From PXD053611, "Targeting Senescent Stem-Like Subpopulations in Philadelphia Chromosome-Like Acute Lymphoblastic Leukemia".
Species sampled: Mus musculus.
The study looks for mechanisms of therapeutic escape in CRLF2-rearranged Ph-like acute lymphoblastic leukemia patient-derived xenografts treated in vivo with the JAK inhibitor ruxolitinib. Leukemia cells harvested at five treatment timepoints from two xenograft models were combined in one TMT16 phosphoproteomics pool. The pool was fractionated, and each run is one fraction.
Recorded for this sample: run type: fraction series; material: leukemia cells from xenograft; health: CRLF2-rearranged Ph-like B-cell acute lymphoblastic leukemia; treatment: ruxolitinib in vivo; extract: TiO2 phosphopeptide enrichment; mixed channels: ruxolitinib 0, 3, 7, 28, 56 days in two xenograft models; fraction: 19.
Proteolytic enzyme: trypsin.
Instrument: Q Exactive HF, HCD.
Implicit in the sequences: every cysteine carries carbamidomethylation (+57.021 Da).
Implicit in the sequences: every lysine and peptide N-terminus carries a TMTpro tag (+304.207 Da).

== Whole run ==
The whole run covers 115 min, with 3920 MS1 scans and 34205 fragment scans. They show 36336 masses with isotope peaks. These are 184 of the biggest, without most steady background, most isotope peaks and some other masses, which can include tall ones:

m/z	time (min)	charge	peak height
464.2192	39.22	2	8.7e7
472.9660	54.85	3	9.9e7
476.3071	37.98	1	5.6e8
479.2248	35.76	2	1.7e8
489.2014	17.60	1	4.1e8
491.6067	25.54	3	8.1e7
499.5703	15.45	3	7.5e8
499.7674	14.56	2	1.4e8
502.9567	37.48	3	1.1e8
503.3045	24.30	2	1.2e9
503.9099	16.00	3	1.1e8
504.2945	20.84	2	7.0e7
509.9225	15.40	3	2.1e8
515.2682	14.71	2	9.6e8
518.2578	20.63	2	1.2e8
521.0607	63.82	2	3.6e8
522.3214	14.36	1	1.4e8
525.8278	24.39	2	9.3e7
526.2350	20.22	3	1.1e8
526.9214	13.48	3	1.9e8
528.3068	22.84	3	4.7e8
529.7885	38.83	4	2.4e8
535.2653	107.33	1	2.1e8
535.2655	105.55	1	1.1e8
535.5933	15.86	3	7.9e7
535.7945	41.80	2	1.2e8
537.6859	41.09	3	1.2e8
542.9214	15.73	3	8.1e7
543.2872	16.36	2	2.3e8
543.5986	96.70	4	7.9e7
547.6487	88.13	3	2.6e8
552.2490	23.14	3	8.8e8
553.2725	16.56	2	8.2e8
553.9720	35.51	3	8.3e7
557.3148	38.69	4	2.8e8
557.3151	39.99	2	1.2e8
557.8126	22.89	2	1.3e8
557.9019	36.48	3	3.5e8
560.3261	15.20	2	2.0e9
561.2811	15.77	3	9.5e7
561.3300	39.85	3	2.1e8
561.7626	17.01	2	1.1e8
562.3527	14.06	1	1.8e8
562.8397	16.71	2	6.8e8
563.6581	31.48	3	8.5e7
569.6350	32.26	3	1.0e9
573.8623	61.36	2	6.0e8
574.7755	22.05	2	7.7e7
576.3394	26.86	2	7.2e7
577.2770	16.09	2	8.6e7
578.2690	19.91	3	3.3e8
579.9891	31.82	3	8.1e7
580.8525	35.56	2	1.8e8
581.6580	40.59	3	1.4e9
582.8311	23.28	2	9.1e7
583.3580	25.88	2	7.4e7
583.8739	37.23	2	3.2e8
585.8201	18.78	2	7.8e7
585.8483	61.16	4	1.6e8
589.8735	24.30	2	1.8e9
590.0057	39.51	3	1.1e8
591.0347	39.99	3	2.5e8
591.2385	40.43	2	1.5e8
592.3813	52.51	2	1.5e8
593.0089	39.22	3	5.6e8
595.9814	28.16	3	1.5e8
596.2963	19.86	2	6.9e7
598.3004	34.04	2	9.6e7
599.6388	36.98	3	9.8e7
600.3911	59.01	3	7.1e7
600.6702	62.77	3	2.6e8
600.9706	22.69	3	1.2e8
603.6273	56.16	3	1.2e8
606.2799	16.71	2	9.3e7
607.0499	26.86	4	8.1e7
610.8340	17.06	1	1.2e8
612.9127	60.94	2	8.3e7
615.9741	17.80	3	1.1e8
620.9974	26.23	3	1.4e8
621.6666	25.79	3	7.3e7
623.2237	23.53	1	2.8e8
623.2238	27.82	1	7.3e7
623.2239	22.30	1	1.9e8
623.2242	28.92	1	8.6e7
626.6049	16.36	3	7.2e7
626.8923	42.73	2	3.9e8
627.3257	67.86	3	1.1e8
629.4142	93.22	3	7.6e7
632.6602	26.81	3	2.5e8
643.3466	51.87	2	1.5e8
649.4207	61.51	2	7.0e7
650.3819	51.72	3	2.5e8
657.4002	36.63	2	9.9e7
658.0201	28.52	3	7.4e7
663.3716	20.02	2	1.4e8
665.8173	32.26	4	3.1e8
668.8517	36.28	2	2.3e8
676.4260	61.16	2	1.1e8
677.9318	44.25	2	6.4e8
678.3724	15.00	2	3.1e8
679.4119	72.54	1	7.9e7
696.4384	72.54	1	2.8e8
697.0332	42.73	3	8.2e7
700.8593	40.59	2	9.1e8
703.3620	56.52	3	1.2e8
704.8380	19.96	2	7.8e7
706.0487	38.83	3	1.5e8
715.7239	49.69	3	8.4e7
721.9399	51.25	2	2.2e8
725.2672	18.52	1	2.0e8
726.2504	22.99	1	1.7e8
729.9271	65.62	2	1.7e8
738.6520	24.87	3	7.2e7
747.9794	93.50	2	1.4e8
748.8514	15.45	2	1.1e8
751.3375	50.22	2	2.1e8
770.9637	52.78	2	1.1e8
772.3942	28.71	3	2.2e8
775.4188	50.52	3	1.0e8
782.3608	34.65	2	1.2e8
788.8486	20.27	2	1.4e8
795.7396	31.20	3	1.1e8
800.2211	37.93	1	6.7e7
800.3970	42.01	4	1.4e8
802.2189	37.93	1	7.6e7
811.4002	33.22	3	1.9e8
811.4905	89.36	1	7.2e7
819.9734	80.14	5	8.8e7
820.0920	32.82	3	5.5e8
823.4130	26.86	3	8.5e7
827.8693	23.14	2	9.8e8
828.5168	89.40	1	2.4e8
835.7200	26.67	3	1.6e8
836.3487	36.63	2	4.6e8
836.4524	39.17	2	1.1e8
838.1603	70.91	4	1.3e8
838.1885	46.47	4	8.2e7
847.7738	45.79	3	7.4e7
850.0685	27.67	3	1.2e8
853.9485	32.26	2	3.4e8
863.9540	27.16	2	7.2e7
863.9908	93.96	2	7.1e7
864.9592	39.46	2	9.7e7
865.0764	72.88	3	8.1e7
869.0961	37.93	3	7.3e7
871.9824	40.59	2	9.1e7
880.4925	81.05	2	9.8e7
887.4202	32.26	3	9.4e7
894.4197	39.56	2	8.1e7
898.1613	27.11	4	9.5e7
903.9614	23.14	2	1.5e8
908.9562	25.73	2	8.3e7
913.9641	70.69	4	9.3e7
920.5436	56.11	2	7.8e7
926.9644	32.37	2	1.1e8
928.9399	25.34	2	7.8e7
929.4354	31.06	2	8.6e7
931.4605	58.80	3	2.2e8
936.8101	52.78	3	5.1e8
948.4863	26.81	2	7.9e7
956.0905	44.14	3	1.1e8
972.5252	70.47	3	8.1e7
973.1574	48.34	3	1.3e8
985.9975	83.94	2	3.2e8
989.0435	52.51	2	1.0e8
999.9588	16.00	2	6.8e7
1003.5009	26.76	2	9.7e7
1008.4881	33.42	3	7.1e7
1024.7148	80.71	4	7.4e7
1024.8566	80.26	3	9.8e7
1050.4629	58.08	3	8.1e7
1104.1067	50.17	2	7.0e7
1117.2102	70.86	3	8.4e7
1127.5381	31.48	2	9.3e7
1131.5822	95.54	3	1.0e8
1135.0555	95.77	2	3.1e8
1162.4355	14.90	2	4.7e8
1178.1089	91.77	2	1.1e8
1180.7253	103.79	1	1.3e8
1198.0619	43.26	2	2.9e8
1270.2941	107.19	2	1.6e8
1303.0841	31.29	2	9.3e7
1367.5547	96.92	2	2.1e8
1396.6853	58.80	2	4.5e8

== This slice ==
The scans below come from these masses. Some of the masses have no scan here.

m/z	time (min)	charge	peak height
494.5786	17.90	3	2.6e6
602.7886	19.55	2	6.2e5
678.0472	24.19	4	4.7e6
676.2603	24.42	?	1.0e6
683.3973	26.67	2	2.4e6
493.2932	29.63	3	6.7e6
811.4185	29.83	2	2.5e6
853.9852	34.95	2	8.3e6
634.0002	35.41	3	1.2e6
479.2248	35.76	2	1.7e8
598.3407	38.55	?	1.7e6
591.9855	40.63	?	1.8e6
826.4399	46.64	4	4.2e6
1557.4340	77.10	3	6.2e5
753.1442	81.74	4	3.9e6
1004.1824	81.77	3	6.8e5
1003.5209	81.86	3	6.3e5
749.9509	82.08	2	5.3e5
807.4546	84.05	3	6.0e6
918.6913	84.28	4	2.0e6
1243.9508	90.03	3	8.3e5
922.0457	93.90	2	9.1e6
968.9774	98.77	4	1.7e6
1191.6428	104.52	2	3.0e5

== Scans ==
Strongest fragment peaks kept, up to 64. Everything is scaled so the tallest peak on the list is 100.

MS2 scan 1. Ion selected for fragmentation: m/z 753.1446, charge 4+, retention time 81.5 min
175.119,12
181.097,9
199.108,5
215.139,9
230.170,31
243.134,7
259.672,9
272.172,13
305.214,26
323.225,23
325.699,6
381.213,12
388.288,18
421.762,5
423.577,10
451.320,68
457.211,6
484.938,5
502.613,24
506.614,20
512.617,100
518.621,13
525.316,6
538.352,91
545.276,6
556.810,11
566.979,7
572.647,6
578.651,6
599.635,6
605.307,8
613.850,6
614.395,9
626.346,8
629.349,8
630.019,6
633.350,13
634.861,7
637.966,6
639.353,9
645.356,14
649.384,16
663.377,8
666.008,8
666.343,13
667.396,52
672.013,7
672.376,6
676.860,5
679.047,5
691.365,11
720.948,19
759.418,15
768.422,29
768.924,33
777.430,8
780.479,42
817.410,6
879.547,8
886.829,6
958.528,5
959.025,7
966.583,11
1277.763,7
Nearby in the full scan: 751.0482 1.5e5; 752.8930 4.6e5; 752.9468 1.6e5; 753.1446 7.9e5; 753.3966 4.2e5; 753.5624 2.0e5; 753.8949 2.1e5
Ranking:
  GRLPNNSS(ph)RPST(ph)PTISVLESK as its M+1 isotope	35%
  GRLPNNS(ph)SRPST(ph)PTISVLESK as its M+1 isotope	25%
  GRLPNNSS(ph)RPS(ph)TPTISVLESK as its M+1 isotope	20%
  GRLPNNS(ph)SRPS(ph)TPTISVLESK as its M+1 isotope	15%
Same sequence; the site is what is uncertain.
Fragment ions for the first candidate:
mz,ion
451.320,y1
538.352,y2
667.396,y3
780.479,y4
879.547,y5
966.583,y6
1277.763,y9
259.672,b2(2+)
421.762,b5(2+)
649.384,y3-18
614.395,b3-17
556.810,b8-98(2+)
634.861,b9-98(2+)
817.410,b12-98(2+)
305.214,cleaved tag

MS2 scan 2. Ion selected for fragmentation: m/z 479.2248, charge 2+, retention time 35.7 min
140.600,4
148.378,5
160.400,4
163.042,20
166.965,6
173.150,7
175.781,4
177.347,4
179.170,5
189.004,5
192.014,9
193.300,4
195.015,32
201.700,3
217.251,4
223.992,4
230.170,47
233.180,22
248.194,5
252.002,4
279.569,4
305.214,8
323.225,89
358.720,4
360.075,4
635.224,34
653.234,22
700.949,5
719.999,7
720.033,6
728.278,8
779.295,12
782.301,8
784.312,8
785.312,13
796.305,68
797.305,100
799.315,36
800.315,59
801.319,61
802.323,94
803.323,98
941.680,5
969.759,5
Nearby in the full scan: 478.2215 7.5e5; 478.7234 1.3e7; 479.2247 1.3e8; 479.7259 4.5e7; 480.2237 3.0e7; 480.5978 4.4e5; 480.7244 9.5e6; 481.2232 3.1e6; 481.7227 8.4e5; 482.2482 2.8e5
Ranking: none found

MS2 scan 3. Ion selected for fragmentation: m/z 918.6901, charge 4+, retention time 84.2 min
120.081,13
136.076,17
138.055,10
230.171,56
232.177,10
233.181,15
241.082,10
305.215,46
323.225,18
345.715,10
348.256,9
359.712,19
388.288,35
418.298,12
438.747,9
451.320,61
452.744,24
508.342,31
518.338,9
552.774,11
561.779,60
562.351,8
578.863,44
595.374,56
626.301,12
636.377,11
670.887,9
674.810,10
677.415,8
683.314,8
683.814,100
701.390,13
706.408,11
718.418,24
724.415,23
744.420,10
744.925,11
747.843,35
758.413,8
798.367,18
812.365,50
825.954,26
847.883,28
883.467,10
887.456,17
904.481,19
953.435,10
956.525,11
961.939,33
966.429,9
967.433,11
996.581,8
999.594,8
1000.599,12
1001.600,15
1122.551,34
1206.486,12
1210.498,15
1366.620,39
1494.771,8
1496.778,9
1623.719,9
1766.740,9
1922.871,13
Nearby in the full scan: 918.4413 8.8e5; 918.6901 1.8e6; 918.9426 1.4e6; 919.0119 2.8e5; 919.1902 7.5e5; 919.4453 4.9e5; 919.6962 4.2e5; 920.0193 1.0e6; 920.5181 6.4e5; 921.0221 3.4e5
Ranking: no reliable match

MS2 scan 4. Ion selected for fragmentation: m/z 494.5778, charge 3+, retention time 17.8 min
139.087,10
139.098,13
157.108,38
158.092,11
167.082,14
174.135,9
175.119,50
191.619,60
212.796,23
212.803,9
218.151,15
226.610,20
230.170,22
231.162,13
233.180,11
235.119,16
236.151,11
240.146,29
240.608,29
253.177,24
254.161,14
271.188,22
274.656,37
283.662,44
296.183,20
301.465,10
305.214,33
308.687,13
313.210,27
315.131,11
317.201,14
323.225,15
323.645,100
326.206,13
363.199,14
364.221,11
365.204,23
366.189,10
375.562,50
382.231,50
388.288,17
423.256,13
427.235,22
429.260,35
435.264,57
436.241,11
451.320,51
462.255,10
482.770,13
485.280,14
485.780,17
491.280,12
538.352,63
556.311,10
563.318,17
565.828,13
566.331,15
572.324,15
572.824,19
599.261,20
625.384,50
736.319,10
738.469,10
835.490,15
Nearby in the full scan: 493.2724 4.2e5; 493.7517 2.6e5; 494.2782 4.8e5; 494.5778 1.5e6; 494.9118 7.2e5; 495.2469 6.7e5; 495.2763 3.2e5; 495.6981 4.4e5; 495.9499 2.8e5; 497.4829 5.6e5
Ranking:
  GEGTPHTYCR	30%
Fragment ions:
mz,ion
175.119,y1
599.261,y4
736.319,y5
491.280,b2
157.108,y1-18
158.092,y1-17
305.214,cleaved tag

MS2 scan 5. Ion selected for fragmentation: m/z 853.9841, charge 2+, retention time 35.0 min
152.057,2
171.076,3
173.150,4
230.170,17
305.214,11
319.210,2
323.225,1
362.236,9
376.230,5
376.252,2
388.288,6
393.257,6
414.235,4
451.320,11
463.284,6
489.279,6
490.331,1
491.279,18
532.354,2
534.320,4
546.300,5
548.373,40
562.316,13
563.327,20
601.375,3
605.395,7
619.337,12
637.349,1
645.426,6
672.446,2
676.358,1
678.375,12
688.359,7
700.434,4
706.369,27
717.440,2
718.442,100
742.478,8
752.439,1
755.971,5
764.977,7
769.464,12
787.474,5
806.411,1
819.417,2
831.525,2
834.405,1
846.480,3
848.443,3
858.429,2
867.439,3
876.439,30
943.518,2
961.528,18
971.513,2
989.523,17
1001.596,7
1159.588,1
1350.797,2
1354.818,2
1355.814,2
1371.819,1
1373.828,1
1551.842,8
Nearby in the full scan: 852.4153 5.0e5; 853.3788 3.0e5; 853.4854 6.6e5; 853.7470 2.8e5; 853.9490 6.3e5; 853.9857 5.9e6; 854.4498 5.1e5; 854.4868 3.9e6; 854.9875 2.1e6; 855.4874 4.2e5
Ranking:
  GEAGSP(ox)GIP(ox)GPK	90%
Fragment ions:
mz,ion
451.320,y1
548.373,y2
605.395,y3
718.442,y4
831.525,y5
1001.596,y7
362.236,b1
491.279,b2
562.316,b3
619.337,b4
706.369,b5
819.417,b6
876.439,b7
989.523,b8
1159.588,b10
700.434,y4-18
688.359,b5-18
858.429,b7-18
971.513,b8-18
463.284,a2
534.320,a3
678.375,a5
848.443,a7
961.528,a8
171.076,int(P(ox)G)
305.214,cleaved tag

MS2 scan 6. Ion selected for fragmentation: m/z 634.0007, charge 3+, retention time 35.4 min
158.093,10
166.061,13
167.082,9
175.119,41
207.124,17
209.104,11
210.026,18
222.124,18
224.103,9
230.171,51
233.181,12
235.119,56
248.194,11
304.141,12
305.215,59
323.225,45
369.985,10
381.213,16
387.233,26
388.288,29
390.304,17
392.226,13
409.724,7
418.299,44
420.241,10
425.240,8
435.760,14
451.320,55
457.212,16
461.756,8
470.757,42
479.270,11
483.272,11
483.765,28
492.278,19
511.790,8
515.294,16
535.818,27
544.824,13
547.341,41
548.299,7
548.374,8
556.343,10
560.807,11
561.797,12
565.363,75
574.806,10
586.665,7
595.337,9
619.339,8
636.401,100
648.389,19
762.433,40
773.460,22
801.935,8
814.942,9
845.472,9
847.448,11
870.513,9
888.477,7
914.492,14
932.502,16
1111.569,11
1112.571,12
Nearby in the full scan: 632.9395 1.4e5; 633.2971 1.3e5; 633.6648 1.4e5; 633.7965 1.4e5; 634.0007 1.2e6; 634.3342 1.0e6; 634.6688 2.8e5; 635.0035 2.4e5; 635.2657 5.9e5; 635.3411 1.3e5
Ranking:
  LETNTS(ph)PHANK	80%
  LETNT(ph)SPHANK	20%
Same sequence; the site is what is uncertain.
Fragment ions for the first candidate:
mz,ion
451.320,y1
565.363,y2
636.401,y3
773.460,y4
387.233,y4(2+)
870.513,y5
435.760,y5(2+)
418.299,b1
547.341,b2
648.389,b3
762.433,b4
845.472,b5-18
932.502,b6-98
390.304,a1
305.215,cleaved tag

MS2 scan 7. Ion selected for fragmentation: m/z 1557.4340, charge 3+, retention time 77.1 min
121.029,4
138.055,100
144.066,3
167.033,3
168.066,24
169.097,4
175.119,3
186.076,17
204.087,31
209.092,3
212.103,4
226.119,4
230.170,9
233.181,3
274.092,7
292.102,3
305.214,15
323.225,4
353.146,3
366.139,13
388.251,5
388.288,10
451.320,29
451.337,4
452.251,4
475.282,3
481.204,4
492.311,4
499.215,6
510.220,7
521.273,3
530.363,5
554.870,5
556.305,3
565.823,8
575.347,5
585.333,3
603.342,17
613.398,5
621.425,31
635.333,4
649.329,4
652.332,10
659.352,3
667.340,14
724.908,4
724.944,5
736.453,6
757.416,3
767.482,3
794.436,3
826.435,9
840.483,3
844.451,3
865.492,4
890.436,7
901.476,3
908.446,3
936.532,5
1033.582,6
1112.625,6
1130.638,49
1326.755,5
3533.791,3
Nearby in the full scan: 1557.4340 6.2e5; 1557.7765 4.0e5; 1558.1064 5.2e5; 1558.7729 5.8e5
Ranking:
  M(ox)SQPGSPS(ph)PKTPTPSTPGDTQPNT(ph)PAPVPPAEDGIK	20%
  M(ox)SQPGSPS(ph)PKTPTPST(ph)PGDTQPNTPAPVPPAEDGIK	10%
  M(ox)SQPGSPS(ph)PKTPT(ph)PSTPGDTQPNTPAPVPPAEDGIK	5%
  M(ox)SQPGSPSPKT(ph)PTPSTPGDTQPNT(ph)PAPVPPAEDGIK	5%
Same sequence; the site is what is uncertain.
Fragment ions for the first candidate:
mz,ion
451.320,y1
621.425,y3
736.453,y4
865.492,y5
936.532,y6
1033.582,y7
1130.638,y8
565.823,y8(2+)
1326.755,y10
452.251,b1
667.340,b3
908.446,b6
1112.625,y8-18
475.282,b2-64
521.273,b2-18
603.342,b3-64
649.329,b3-18
757.416,b5-64
844.451,b6-64
890.436,b6-18
499.215,int(PGDTQ)
510.220,int(PPAED)
305.214,cleaved tag

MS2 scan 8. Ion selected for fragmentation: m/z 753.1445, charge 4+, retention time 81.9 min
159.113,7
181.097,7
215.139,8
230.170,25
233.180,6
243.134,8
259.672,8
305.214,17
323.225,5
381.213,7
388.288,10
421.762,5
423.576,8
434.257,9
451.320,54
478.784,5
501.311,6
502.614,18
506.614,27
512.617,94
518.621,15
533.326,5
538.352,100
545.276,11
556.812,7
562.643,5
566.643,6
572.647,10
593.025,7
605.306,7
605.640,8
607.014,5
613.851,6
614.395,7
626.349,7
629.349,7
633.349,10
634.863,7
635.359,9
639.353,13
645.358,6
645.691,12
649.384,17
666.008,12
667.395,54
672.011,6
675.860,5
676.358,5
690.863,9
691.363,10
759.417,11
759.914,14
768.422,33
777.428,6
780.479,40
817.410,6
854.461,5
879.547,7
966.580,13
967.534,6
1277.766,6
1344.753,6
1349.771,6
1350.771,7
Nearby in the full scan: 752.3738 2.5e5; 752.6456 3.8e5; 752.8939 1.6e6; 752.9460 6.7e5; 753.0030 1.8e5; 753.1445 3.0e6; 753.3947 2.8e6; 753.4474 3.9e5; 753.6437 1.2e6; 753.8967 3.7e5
Ranking:
  GRLPNNSS(ph)RPST(ph)PTISVLESK as its M+1 isotope	40%
  GRLPNNS(ph)SRPST(ph)PTISVLESK as its M+1 isotope	25%
  GRLPNNSS(ph)RPS(ph)TPTISVLESK as its M+1 isotope	20%
  GRLPNNS(ph)SRPS(ph)TPTISVLESK as its M+1 isotope	10%
Same sequence; the site is what is uncertain.
Fragment ions for the first candidate:
mz,ion
451.320,y1
538.352,y2
667.395,y3
780.479,y4
879.547,y5
966.580,y6
1277.766,y9
259.672,b2(2+)
421.762,b5(2+)
478.784,b6(2+)
649.384,y3-18
501.311,b2-17
614.395,b3-17
556.812,b8-98(2+)
634.863,b9-98(2+)
817.410,b12-98(2+)
305.214,cleaved tag
635.359,b9-98(2+) isotope

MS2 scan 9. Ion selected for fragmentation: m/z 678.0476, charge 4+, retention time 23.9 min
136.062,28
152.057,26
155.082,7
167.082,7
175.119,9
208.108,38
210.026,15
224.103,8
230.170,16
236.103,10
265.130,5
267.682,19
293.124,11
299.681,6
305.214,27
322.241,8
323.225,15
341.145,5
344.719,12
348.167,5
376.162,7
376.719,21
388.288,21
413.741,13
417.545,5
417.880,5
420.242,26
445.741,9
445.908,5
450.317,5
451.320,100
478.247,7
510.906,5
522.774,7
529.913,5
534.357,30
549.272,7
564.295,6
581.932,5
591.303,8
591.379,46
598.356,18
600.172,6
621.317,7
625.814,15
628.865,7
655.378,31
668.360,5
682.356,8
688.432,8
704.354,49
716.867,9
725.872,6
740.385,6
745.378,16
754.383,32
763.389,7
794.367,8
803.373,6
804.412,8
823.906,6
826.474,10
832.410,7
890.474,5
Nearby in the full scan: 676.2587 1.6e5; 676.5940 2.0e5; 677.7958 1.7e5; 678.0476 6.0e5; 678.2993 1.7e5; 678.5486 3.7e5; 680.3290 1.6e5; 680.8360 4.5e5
Ranking:
  DGSGT(ph)PSRHS(ph)LSGSS(ph)PGM(ox)K	30%
  DGSGT(ph)PSRHSLS(ph)GSS(ph)PGM(ox)K	30%
  DGSGT(ph)PSRHSLSGS(ph)S(ph)PGM(ox)K	15%
  DGSGT(ph)PSRHS(ph)LSGS(ph)SPGM(ox)K	5%
Same sequence; the site is what is uncertain.
Fragment ions for the first candidate:
mz,ion
451.320,y1
598.356,y2
299.681,y2(2+)
655.378,y3
376.719,y4(2+)
420.242,b1
564.295,b3
621.317,b4
534.357,y2-64
267.682,y2-64(2+)
591.379,y3-64
688.432,y4-64
344.719,y4-64(2+)
704.354,b5-98
522.774,b8-98(2+)
591.303,b9-98(2+)
803.373,b13-98(2+)
305.214,cleaved tag

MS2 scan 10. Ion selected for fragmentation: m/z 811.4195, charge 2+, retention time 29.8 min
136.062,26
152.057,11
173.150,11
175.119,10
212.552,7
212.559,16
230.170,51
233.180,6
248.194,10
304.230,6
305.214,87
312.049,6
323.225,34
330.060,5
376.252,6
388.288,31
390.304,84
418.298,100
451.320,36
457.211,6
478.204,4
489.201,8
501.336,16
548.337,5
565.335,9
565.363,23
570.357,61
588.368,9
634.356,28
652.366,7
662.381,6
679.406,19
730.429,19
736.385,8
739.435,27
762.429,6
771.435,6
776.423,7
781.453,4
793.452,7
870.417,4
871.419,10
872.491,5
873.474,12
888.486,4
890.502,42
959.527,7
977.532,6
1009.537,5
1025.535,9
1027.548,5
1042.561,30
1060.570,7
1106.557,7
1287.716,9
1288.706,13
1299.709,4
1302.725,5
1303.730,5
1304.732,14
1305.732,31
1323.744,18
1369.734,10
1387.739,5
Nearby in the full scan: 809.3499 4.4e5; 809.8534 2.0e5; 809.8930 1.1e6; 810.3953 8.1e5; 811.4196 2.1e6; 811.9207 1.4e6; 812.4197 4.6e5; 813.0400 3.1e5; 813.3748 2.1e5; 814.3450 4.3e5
Ranking:
  IM(ox)S(ph)PNNNK	99%
Fragment ions:
mz,ion
451.320,y1
565.363,y2
679.406,y3
793.452,y4
890.502,y5
418.298,b1
565.335,b2
548.337,y2-17
662.381,y3-17
776.423,y4-17
873.474,y5-17
959.527,y6-98
1106.557,y7-98
501.336,b2-64
634.356,b3-98
390.304,a1
762.429,parent-98(2+)
305.214,cleaved tag

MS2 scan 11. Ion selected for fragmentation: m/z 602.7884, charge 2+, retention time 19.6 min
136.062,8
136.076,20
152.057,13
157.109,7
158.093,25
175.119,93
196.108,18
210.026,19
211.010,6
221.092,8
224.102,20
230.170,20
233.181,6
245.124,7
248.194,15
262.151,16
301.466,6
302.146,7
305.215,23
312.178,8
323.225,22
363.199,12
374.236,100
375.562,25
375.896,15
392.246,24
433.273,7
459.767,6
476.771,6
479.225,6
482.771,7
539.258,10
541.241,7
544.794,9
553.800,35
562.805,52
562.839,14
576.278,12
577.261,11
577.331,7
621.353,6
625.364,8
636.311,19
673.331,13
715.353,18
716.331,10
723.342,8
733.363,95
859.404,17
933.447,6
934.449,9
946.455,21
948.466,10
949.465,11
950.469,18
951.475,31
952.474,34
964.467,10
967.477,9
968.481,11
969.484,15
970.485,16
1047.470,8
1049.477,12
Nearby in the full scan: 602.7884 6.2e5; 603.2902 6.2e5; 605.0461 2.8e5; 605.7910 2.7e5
Ranking:
  S(ph)PPGYGSR	99%
Fragment ions:
mz,ion
175.119,y1
262.151,y2
539.258,y5
636.311,y6
733.363,y7
723.342,b4
157.109,y1-18
158.093,y1-17
245.124,y2-17
302.146,y3-17
715.353,y7-18
716.331,y7-17
625.364,b4-98
553.800,parent-98(2+)
136.076,immonium Y
305.215,cleaved tag

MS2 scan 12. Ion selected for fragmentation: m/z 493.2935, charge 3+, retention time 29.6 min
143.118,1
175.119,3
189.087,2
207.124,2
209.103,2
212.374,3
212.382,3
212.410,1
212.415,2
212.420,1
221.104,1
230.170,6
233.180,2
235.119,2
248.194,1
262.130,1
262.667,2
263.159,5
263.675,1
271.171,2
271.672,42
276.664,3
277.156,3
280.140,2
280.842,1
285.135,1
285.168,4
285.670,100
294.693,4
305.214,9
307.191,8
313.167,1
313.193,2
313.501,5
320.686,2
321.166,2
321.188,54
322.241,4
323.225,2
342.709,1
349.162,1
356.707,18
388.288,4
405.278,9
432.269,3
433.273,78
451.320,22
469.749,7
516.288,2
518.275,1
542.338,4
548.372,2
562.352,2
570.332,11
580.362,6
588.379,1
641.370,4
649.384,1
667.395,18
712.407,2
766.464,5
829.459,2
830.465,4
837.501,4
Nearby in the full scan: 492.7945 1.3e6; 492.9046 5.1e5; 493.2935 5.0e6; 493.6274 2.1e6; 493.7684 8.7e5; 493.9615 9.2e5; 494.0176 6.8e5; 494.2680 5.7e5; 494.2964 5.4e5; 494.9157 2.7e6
Ranking:
  QHAAVSEK	99%
Fragment ions:
mz,ion
451.320,y1
580.362,y2
667.395,y3
766.464,y4
837.501,y5
433.273,b1
570.332,b2
285.670,b2(2+)
641.370,b3
321.188,b3(2+)
712.407,b4
356.707,b4(2+)
562.352,y2-18
649.384,y3-18
276.664,b2-18(2+)
277.156,b2-17(2+)
405.278,a1
542.338,a2
209.103,int(HA)
280.140,int(HAA)
305.214,cleaved tag

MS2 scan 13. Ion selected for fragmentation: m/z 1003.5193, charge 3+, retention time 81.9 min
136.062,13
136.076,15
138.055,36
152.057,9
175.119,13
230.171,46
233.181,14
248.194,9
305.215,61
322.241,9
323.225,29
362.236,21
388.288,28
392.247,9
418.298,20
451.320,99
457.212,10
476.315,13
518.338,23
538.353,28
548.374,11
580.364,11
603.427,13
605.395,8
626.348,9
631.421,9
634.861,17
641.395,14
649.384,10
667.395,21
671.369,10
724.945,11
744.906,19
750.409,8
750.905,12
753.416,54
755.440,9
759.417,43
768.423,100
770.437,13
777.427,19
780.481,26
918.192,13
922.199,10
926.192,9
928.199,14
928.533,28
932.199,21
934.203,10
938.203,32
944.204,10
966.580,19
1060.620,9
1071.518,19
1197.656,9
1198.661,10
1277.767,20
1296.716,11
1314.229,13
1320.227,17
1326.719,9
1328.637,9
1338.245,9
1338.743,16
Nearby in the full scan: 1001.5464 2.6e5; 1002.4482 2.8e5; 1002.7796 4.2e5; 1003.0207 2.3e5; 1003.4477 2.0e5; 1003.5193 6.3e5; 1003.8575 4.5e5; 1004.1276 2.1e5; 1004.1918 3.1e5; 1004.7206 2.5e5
Ranking:
  GRLPNNS(ph)SRPST(ph)PTISVLESK	25%
  GRLPNNSS(ph)RPST(ph)PTISVLESK	20%
  GRLPNNS(ph)SRPSTPT(ph)ISVLESK	10%
  GRLPNNS(ph)SRPS(ph)TPTISVLESK	10%
Same sequence; the site is what is uncertain.
Fragment ions for the first candidate:
mz,ion
451.320,y1
538.353,y2
667.395,y3
780.481,y4
966.580,y6
1277.767,y9
362.236,b1
518.338,b2
631.421,b3
649.384,y3-18
634.861,b9-98(2+)
603.427,a3
305.215,cleaved tag

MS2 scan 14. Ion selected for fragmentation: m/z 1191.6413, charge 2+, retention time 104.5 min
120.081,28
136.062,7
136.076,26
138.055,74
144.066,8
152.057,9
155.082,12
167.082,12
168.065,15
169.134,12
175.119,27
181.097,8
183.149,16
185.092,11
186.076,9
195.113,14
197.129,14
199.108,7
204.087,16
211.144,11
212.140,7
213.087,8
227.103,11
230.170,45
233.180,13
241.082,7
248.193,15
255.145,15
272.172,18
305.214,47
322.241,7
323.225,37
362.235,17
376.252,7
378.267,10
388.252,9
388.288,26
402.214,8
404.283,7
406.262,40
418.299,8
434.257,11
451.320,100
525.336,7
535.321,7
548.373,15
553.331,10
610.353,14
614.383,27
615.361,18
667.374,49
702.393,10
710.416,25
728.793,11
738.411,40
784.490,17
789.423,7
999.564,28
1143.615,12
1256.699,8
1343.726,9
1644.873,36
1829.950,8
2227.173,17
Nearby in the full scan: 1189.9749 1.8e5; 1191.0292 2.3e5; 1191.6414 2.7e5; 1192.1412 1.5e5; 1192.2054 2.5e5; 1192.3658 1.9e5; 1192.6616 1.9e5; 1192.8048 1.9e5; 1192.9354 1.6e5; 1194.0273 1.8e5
Ranking:
  TFGGAPGFSLGSPLSSPVFPR	99%
Fragment ions:
mz,ion
175.119,y1
272.172,y2
615.361,y5
702.393,y6
789.423,y7
999.564,y9
1143.615,y11
1256.699,y12
1343.726,y13
1644.873,y16
1829.950,y19
406.262,b1
553.331,b2
610.353,b3
667.374,b4
738.411,b5
255.145,y2-17
402.214,y3-17
535.321,b2-18
378.267,a1
525.336,a2
710.416,a5
120.081,immonium F
305.214,cleaved tag

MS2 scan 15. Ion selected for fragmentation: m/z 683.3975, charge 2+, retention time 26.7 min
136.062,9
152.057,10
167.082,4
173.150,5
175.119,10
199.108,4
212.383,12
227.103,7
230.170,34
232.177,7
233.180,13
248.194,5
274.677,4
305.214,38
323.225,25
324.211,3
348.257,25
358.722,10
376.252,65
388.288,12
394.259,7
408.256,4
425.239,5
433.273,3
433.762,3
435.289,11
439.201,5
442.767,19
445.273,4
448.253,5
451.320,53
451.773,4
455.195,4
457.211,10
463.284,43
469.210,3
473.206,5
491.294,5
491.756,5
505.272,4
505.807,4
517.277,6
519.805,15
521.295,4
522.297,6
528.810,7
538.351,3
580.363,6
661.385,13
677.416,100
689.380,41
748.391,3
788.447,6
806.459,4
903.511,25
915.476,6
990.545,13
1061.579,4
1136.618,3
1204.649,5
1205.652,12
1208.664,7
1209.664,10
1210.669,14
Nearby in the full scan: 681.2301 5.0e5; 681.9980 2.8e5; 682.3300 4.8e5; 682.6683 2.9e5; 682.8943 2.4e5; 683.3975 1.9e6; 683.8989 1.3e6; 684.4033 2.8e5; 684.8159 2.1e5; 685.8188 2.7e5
Ranking:
  ASPEPEK	99%
Fragment ions:
mz,ion
451.320,y1
580.363,y2
677.416,y3
806.459,y4
903.511,y5
990.545,y6
376.252,b1
463.284,b2
689.380,b4
915.476,b6
788.447,y4-18
445.273,b2-18
348.257,a1
435.289,a2
661.385,a4
199.108,int(PE-28)
227.103,int(PE)
305.214,cleaved tag

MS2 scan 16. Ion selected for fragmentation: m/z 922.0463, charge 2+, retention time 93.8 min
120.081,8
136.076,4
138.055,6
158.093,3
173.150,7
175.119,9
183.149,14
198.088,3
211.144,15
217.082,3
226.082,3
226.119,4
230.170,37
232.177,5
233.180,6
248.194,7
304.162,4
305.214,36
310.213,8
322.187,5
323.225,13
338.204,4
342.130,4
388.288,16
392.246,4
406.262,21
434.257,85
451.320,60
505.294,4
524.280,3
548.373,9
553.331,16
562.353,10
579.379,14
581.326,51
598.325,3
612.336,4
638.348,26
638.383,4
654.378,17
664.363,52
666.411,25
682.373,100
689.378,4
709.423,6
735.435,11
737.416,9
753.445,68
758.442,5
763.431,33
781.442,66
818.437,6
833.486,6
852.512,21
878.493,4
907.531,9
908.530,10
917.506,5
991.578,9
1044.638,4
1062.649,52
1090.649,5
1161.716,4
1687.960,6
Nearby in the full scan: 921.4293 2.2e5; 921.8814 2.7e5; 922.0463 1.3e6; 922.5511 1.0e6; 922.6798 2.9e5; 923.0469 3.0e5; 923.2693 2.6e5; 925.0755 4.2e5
Ranking:
  EFTVPIVSSQK	99%
Fragment ions:
mz,ion
451.320,y1
579.379,y2
666.411,y3
753.445,y4
852.512,y5
1062.649,y7
1161.716,y8
434.257,b1
581.326,b2
682.373,b3
781.442,b4
878.493,b5
991.578,b6
1090.649,b7
562.353,y2-17
735.435,y4-18
1044.638,y7-18
664.363,b3-18
763.431,b4-18
406.262,a1
553.331,a2
654.378,a3
183.149,int(PI-28)
211.144,int(PI)
310.213,int(VPI)
612.336,int(PIVSSQ)
120.081,immonium F
305.214,cleaved tag

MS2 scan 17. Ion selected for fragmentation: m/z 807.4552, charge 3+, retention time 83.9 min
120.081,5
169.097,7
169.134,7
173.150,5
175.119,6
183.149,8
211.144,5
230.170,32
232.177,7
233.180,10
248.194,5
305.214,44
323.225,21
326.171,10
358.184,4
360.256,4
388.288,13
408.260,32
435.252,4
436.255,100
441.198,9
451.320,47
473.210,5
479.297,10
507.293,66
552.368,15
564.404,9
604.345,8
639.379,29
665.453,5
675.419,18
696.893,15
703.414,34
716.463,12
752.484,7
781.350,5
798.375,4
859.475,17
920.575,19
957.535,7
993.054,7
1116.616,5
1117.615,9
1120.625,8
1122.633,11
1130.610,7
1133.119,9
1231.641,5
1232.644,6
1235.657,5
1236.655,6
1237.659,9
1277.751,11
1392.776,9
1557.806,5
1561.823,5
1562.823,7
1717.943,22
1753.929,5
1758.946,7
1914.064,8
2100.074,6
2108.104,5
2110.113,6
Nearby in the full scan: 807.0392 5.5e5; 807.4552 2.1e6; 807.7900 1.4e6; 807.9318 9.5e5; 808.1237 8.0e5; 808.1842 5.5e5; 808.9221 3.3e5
Ranking:
  MAPVPLDDSNRPASLTK	99%
Fragment ions:
mz,ion
451.320,y1
552.368,y2
665.453,y3
752.484,y4
920.575,y6
1277.751,y9
639.379,y9(2+)
1392.776,y10
696.893,y10(2+)
1717.943,y13
859.475,y13(2+)
1914.064,y15
957.535,y15(2+)
993.054,y16(2+)
436.255,b1
507.293,b2
604.345,b3
703.414,b4
408.260,a1
479.297,a2
675.419,a4
169.097,int(AP)
183.149,int(PL-28)
211.144,int(PL)
326.171,int(PLD)
358.184,int(SNR)
441.198,int(PLDD)
473.210,int(DSNR)
305.214,cleaved tag

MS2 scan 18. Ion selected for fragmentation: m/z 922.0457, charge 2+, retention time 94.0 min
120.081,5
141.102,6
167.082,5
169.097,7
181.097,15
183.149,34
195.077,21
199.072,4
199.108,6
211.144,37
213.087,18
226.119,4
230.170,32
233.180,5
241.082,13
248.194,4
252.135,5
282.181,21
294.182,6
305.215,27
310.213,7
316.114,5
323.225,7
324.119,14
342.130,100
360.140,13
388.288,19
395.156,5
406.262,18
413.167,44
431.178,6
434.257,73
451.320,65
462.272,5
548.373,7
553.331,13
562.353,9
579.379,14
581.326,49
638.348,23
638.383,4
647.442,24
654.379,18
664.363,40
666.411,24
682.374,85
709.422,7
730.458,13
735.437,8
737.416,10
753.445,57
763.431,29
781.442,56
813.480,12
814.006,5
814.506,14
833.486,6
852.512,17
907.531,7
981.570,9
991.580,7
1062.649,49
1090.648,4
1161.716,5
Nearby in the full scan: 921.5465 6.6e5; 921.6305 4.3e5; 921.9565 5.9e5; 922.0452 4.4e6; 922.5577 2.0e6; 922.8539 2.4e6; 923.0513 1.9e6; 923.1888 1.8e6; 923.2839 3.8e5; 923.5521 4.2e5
The same precursor as scan 16 and at about the same time. Shared peaks include scan 16's b7, y1, y2, y3, y4, y5, y7 and y8.
Ranking:
  EFTVPIVSSQK	99%
Fragment ions:
mz,ion
451.320,y1
579.379,y2
666.411,y3
753.445,y4
852.512,y5
1062.649,y7
1161.716,y8
434.257,b1
581.326,b2
682.374,b3
781.442,b4
991.580,b6
1090.648,b7
562.353,y2-17
735.437,y4-18
664.363,b3-18
763.431,b4-18
406.262,a1
553.331,a2
654.379,a3
183.149,int(PI-28)
211.144,int(PI)
310.213,int(VPI)
120.081,immonium F
305.215,cleaved tag

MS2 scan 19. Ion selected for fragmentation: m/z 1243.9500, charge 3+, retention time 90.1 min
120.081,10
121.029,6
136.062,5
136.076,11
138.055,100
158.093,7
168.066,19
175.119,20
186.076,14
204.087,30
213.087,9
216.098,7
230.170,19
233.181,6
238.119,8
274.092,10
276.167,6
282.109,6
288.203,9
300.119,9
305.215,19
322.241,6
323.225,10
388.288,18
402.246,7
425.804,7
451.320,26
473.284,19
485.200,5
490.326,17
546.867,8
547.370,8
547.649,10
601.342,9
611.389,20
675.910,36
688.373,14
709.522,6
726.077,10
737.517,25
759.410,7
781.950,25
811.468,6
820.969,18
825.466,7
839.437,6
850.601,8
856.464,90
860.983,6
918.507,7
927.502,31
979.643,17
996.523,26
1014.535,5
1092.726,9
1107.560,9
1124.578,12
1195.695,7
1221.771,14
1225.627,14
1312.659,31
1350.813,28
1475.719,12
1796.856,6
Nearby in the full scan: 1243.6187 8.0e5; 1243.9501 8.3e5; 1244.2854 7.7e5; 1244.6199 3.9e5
Ranking:
  KLELEEPDSANSSFYSTQS(ph)APASQANLR as its M+1 isotope	90%
  KLELEEPDSANSSFYST(ph)QSAPASQANLR as its M+1 isotope	5%
Same sequence; the site is what is uncertain.
Fragment ions for the first candidate:
mz,ion
175.119,y1
288.203,y2
402.246,y3
473.284,y4
601.342,y5
688.373,y6
759.410,y7
856.464,y8
927.502,y9
737.517,b1
850.601,b2
425.804,b2(2+)
979.643,b3
490.326,b3(2+)
1092.726,b4
546.867,b4(2+)
1221.771,b5
611.389,b5(2+)
1350.813,b6
675.910,b6(2+)
781.950,b8(2+)
825.466,b9(2+)
860.983,b10(2+)
158.093,y1-17
839.437,y8-17
996.523,y10-98
1124.578,y11-98
1225.627,y12-98
1312.659,y13-98
1475.719,y14-98
1796.856,y17-98
709.522,a1
213.087,int(PD)
216.098,int(SQ)
282.109,int(PDS-18)
300.119,int(PDS)
485.200,int(SSFY)
120.081,immonium F
136.076,immonium Y
305.215,cleaved tag
547.370,b4(2+) isotope

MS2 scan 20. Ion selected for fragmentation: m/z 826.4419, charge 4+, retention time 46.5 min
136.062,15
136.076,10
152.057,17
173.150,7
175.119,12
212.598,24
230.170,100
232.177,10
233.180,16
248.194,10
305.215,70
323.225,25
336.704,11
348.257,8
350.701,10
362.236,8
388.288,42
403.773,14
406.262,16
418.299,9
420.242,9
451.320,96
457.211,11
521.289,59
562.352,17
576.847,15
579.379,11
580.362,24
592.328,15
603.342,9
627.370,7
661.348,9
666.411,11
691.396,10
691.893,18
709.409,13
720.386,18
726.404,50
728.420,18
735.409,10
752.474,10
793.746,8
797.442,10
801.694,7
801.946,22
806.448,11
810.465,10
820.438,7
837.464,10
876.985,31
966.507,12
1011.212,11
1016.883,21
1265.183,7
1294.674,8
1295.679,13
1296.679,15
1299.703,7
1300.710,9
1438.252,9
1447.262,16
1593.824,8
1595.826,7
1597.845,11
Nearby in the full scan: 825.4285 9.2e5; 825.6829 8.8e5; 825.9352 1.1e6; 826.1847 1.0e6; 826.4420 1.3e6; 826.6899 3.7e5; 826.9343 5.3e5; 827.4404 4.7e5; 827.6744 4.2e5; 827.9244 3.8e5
Ranking:
  TDAQKTES(ph)PAEGKEQEEK as its M+1 isotope	99%
Fragment ions:
mz,ion
451.320,y1
580.362,y2
709.409,y3
837.464,y4
966.507,y5
728.420,y7(2+)
876.985,y10(2+)
406.262,b1
521.289,b2
592.328,b3
720.386,b4
576.847,b5(2+)
627.370,b6(2+)
691.893,b7(2+)
562.352,y2-18
691.396,y3-18
820.438,y4-17
726.404,b8-98(2+)
801.694,parent-98(4+)
305.215,cleaved tag
801.946,parent-98(4+) isotope

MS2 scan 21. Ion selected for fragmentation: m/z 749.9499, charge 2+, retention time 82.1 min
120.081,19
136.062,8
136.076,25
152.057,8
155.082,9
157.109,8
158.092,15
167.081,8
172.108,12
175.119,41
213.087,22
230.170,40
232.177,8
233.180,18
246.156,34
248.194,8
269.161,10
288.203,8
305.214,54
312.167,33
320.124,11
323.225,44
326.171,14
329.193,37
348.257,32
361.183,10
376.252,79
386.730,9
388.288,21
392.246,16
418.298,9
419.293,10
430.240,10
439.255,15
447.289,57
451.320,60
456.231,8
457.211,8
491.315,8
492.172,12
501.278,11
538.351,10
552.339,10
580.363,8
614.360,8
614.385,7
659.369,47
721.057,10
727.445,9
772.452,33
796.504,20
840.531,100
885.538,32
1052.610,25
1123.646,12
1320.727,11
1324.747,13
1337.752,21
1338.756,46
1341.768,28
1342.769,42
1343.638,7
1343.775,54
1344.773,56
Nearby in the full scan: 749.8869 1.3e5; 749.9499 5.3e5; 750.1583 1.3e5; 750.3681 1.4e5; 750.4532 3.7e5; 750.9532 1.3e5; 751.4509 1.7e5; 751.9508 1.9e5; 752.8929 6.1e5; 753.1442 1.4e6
Ranking:
  AAPDILIATPGR	99%
Fragment ions:
mz,ion
175.119,y1
329.193,y3
430.240,y4
501.278,y5
614.360,y6
727.445,y7
840.531,y8
1052.610,y10
1123.646,y11
376.252,b1
447.289,b2
659.369,b4
772.452,b5
885.538,b6
157.109,y1-18
158.092,y1-17
312.167,y3-17
348.257,a1
419.293,a2
155.082,int(PG)
213.087,int(PD)
326.171,int(PDI)
439.255,int(PDIL)
552.339,int(PDILI)
305.214,cleaved tag

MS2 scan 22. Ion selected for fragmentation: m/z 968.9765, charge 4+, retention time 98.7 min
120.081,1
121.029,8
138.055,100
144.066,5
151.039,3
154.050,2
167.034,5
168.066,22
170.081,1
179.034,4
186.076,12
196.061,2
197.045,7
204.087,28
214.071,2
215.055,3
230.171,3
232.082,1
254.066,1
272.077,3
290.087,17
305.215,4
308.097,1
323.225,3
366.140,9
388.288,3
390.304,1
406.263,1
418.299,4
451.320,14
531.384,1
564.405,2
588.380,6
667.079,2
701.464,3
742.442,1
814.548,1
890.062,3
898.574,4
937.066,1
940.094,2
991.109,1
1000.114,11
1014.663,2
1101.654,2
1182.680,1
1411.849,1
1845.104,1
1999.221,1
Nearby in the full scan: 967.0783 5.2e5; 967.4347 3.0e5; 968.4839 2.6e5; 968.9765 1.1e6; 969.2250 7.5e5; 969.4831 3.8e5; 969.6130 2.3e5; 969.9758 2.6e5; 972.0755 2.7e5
Ranking:
  LLNHSLLLHK plus an N-glycan near 2077 Da; its composition is open	90%
Fragment ions:
mz,ion
451.320,y1
588.380,y2
701.464,y3
814.548,y4
1014.663,y6
418.299,b1
531.384,b2
390.304,a1
138.055,HexNAc fragment
144.066,HexNAc fragment
168.066,HexNAc-2H2O
186.076,HexNAc-H2O
204.087,HexNAc
366.140,HexHexNAc
667.079,Y1(3+)
898.574,Y0(2+)
1000.114,Y1(2+)
1101.654,Y2(2+)
1182.680,Y3(2+)
1999.221,Y1
305.215,cleaved tag

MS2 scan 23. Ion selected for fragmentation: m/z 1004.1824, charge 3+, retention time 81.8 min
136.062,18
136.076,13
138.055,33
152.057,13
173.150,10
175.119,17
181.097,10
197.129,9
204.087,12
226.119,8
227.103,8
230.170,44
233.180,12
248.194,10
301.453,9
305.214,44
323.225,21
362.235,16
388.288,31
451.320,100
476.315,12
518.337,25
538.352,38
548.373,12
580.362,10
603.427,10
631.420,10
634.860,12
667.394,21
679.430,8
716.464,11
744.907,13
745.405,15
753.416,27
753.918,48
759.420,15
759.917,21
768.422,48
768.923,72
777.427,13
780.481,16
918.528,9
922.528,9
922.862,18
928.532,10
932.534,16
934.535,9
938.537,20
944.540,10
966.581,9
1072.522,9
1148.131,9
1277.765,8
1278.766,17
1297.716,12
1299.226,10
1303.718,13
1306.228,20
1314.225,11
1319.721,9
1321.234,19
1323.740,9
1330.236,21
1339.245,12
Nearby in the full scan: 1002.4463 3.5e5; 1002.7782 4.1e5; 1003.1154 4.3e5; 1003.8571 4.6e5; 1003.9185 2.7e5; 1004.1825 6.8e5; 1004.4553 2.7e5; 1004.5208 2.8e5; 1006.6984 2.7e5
Ranking:
  GRLPNNS(ph)SRPST(ph)PTISVLESK as its M+2 isotope	20%
  GRLPNNSS(ph)RPST(ph)PTISVLESK as its M+2 isotope	15%
  GRLPNNS(ph)SRPSTPT(ph)ISVLESK as its M+2 isotope	10%
  GRLPNNS(ph)SRPS(ph)TPTISVLESK as its M+2 isotope	10%
Same sequence; the site is what is uncertain.
Fragment ions for the first candidate:
mz,ion
451.320,y1
538.352,y2
667.394,y3
780.481,y4
966.581,y6
1277.765,y9
362.235,b1
518.337,b2
631.420,b3
634.860,b9-98(2+)
603.427,a3
305.214,cleaved tag
1278.766,y9 isotope

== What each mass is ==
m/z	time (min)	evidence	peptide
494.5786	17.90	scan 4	GEGTPHTYCR (only a guess)
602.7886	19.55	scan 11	S(ph)PPGYGSR
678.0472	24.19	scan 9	DGSGT(ph)PSRHS(ph)LSGSS(ph)PGM(ox)K (only a guess)
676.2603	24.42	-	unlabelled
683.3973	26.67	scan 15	ASPEPEK
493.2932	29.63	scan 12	QHAAVSEK
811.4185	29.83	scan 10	IM(ox)S(ph)PNNNK
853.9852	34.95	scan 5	GEAGSP(ox)GIP(ox)GPK
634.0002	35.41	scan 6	LETNTS(ph)PHANK (site uncertain)
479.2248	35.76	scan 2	unlabelled
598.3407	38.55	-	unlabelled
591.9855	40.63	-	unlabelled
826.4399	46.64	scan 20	TDAQKTES(ph)PAEGKEQEEK as its M+1 isotope
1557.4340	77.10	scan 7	M(ox)SQPGSPS(ph)PKTPTPSTPGDTQPNT(ph)PAPVPPAEDGIK (only a guess)
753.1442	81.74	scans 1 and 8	GRLPNNSS(ph)RPST(ph)PTISVLESK as its M+1 isotope (site uncertain)
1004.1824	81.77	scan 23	GRLPNNS(ph)SRPST(ph)PTISVLESK as its M+2 isotope (only a guess)
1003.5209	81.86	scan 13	GRLPNNS(ph)SRPST(ph)PTISVLESK (only a guess)
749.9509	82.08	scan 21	AAPDILIATPGR
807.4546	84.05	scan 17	MAPVPLDDSNRPASLTK
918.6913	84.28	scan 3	unlabelled
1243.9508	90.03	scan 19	KLELEEPDSANSSFYSTQS(ph)APASQANLR as its M+1 isotope (site uncertain)
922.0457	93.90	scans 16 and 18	EFTVPIVSSQK
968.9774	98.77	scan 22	LLNHSLLLHK carrying about 2077 Da of N-glycan of unsettled composition
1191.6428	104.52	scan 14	TFGGAPGFSLGSPLSSPVFPR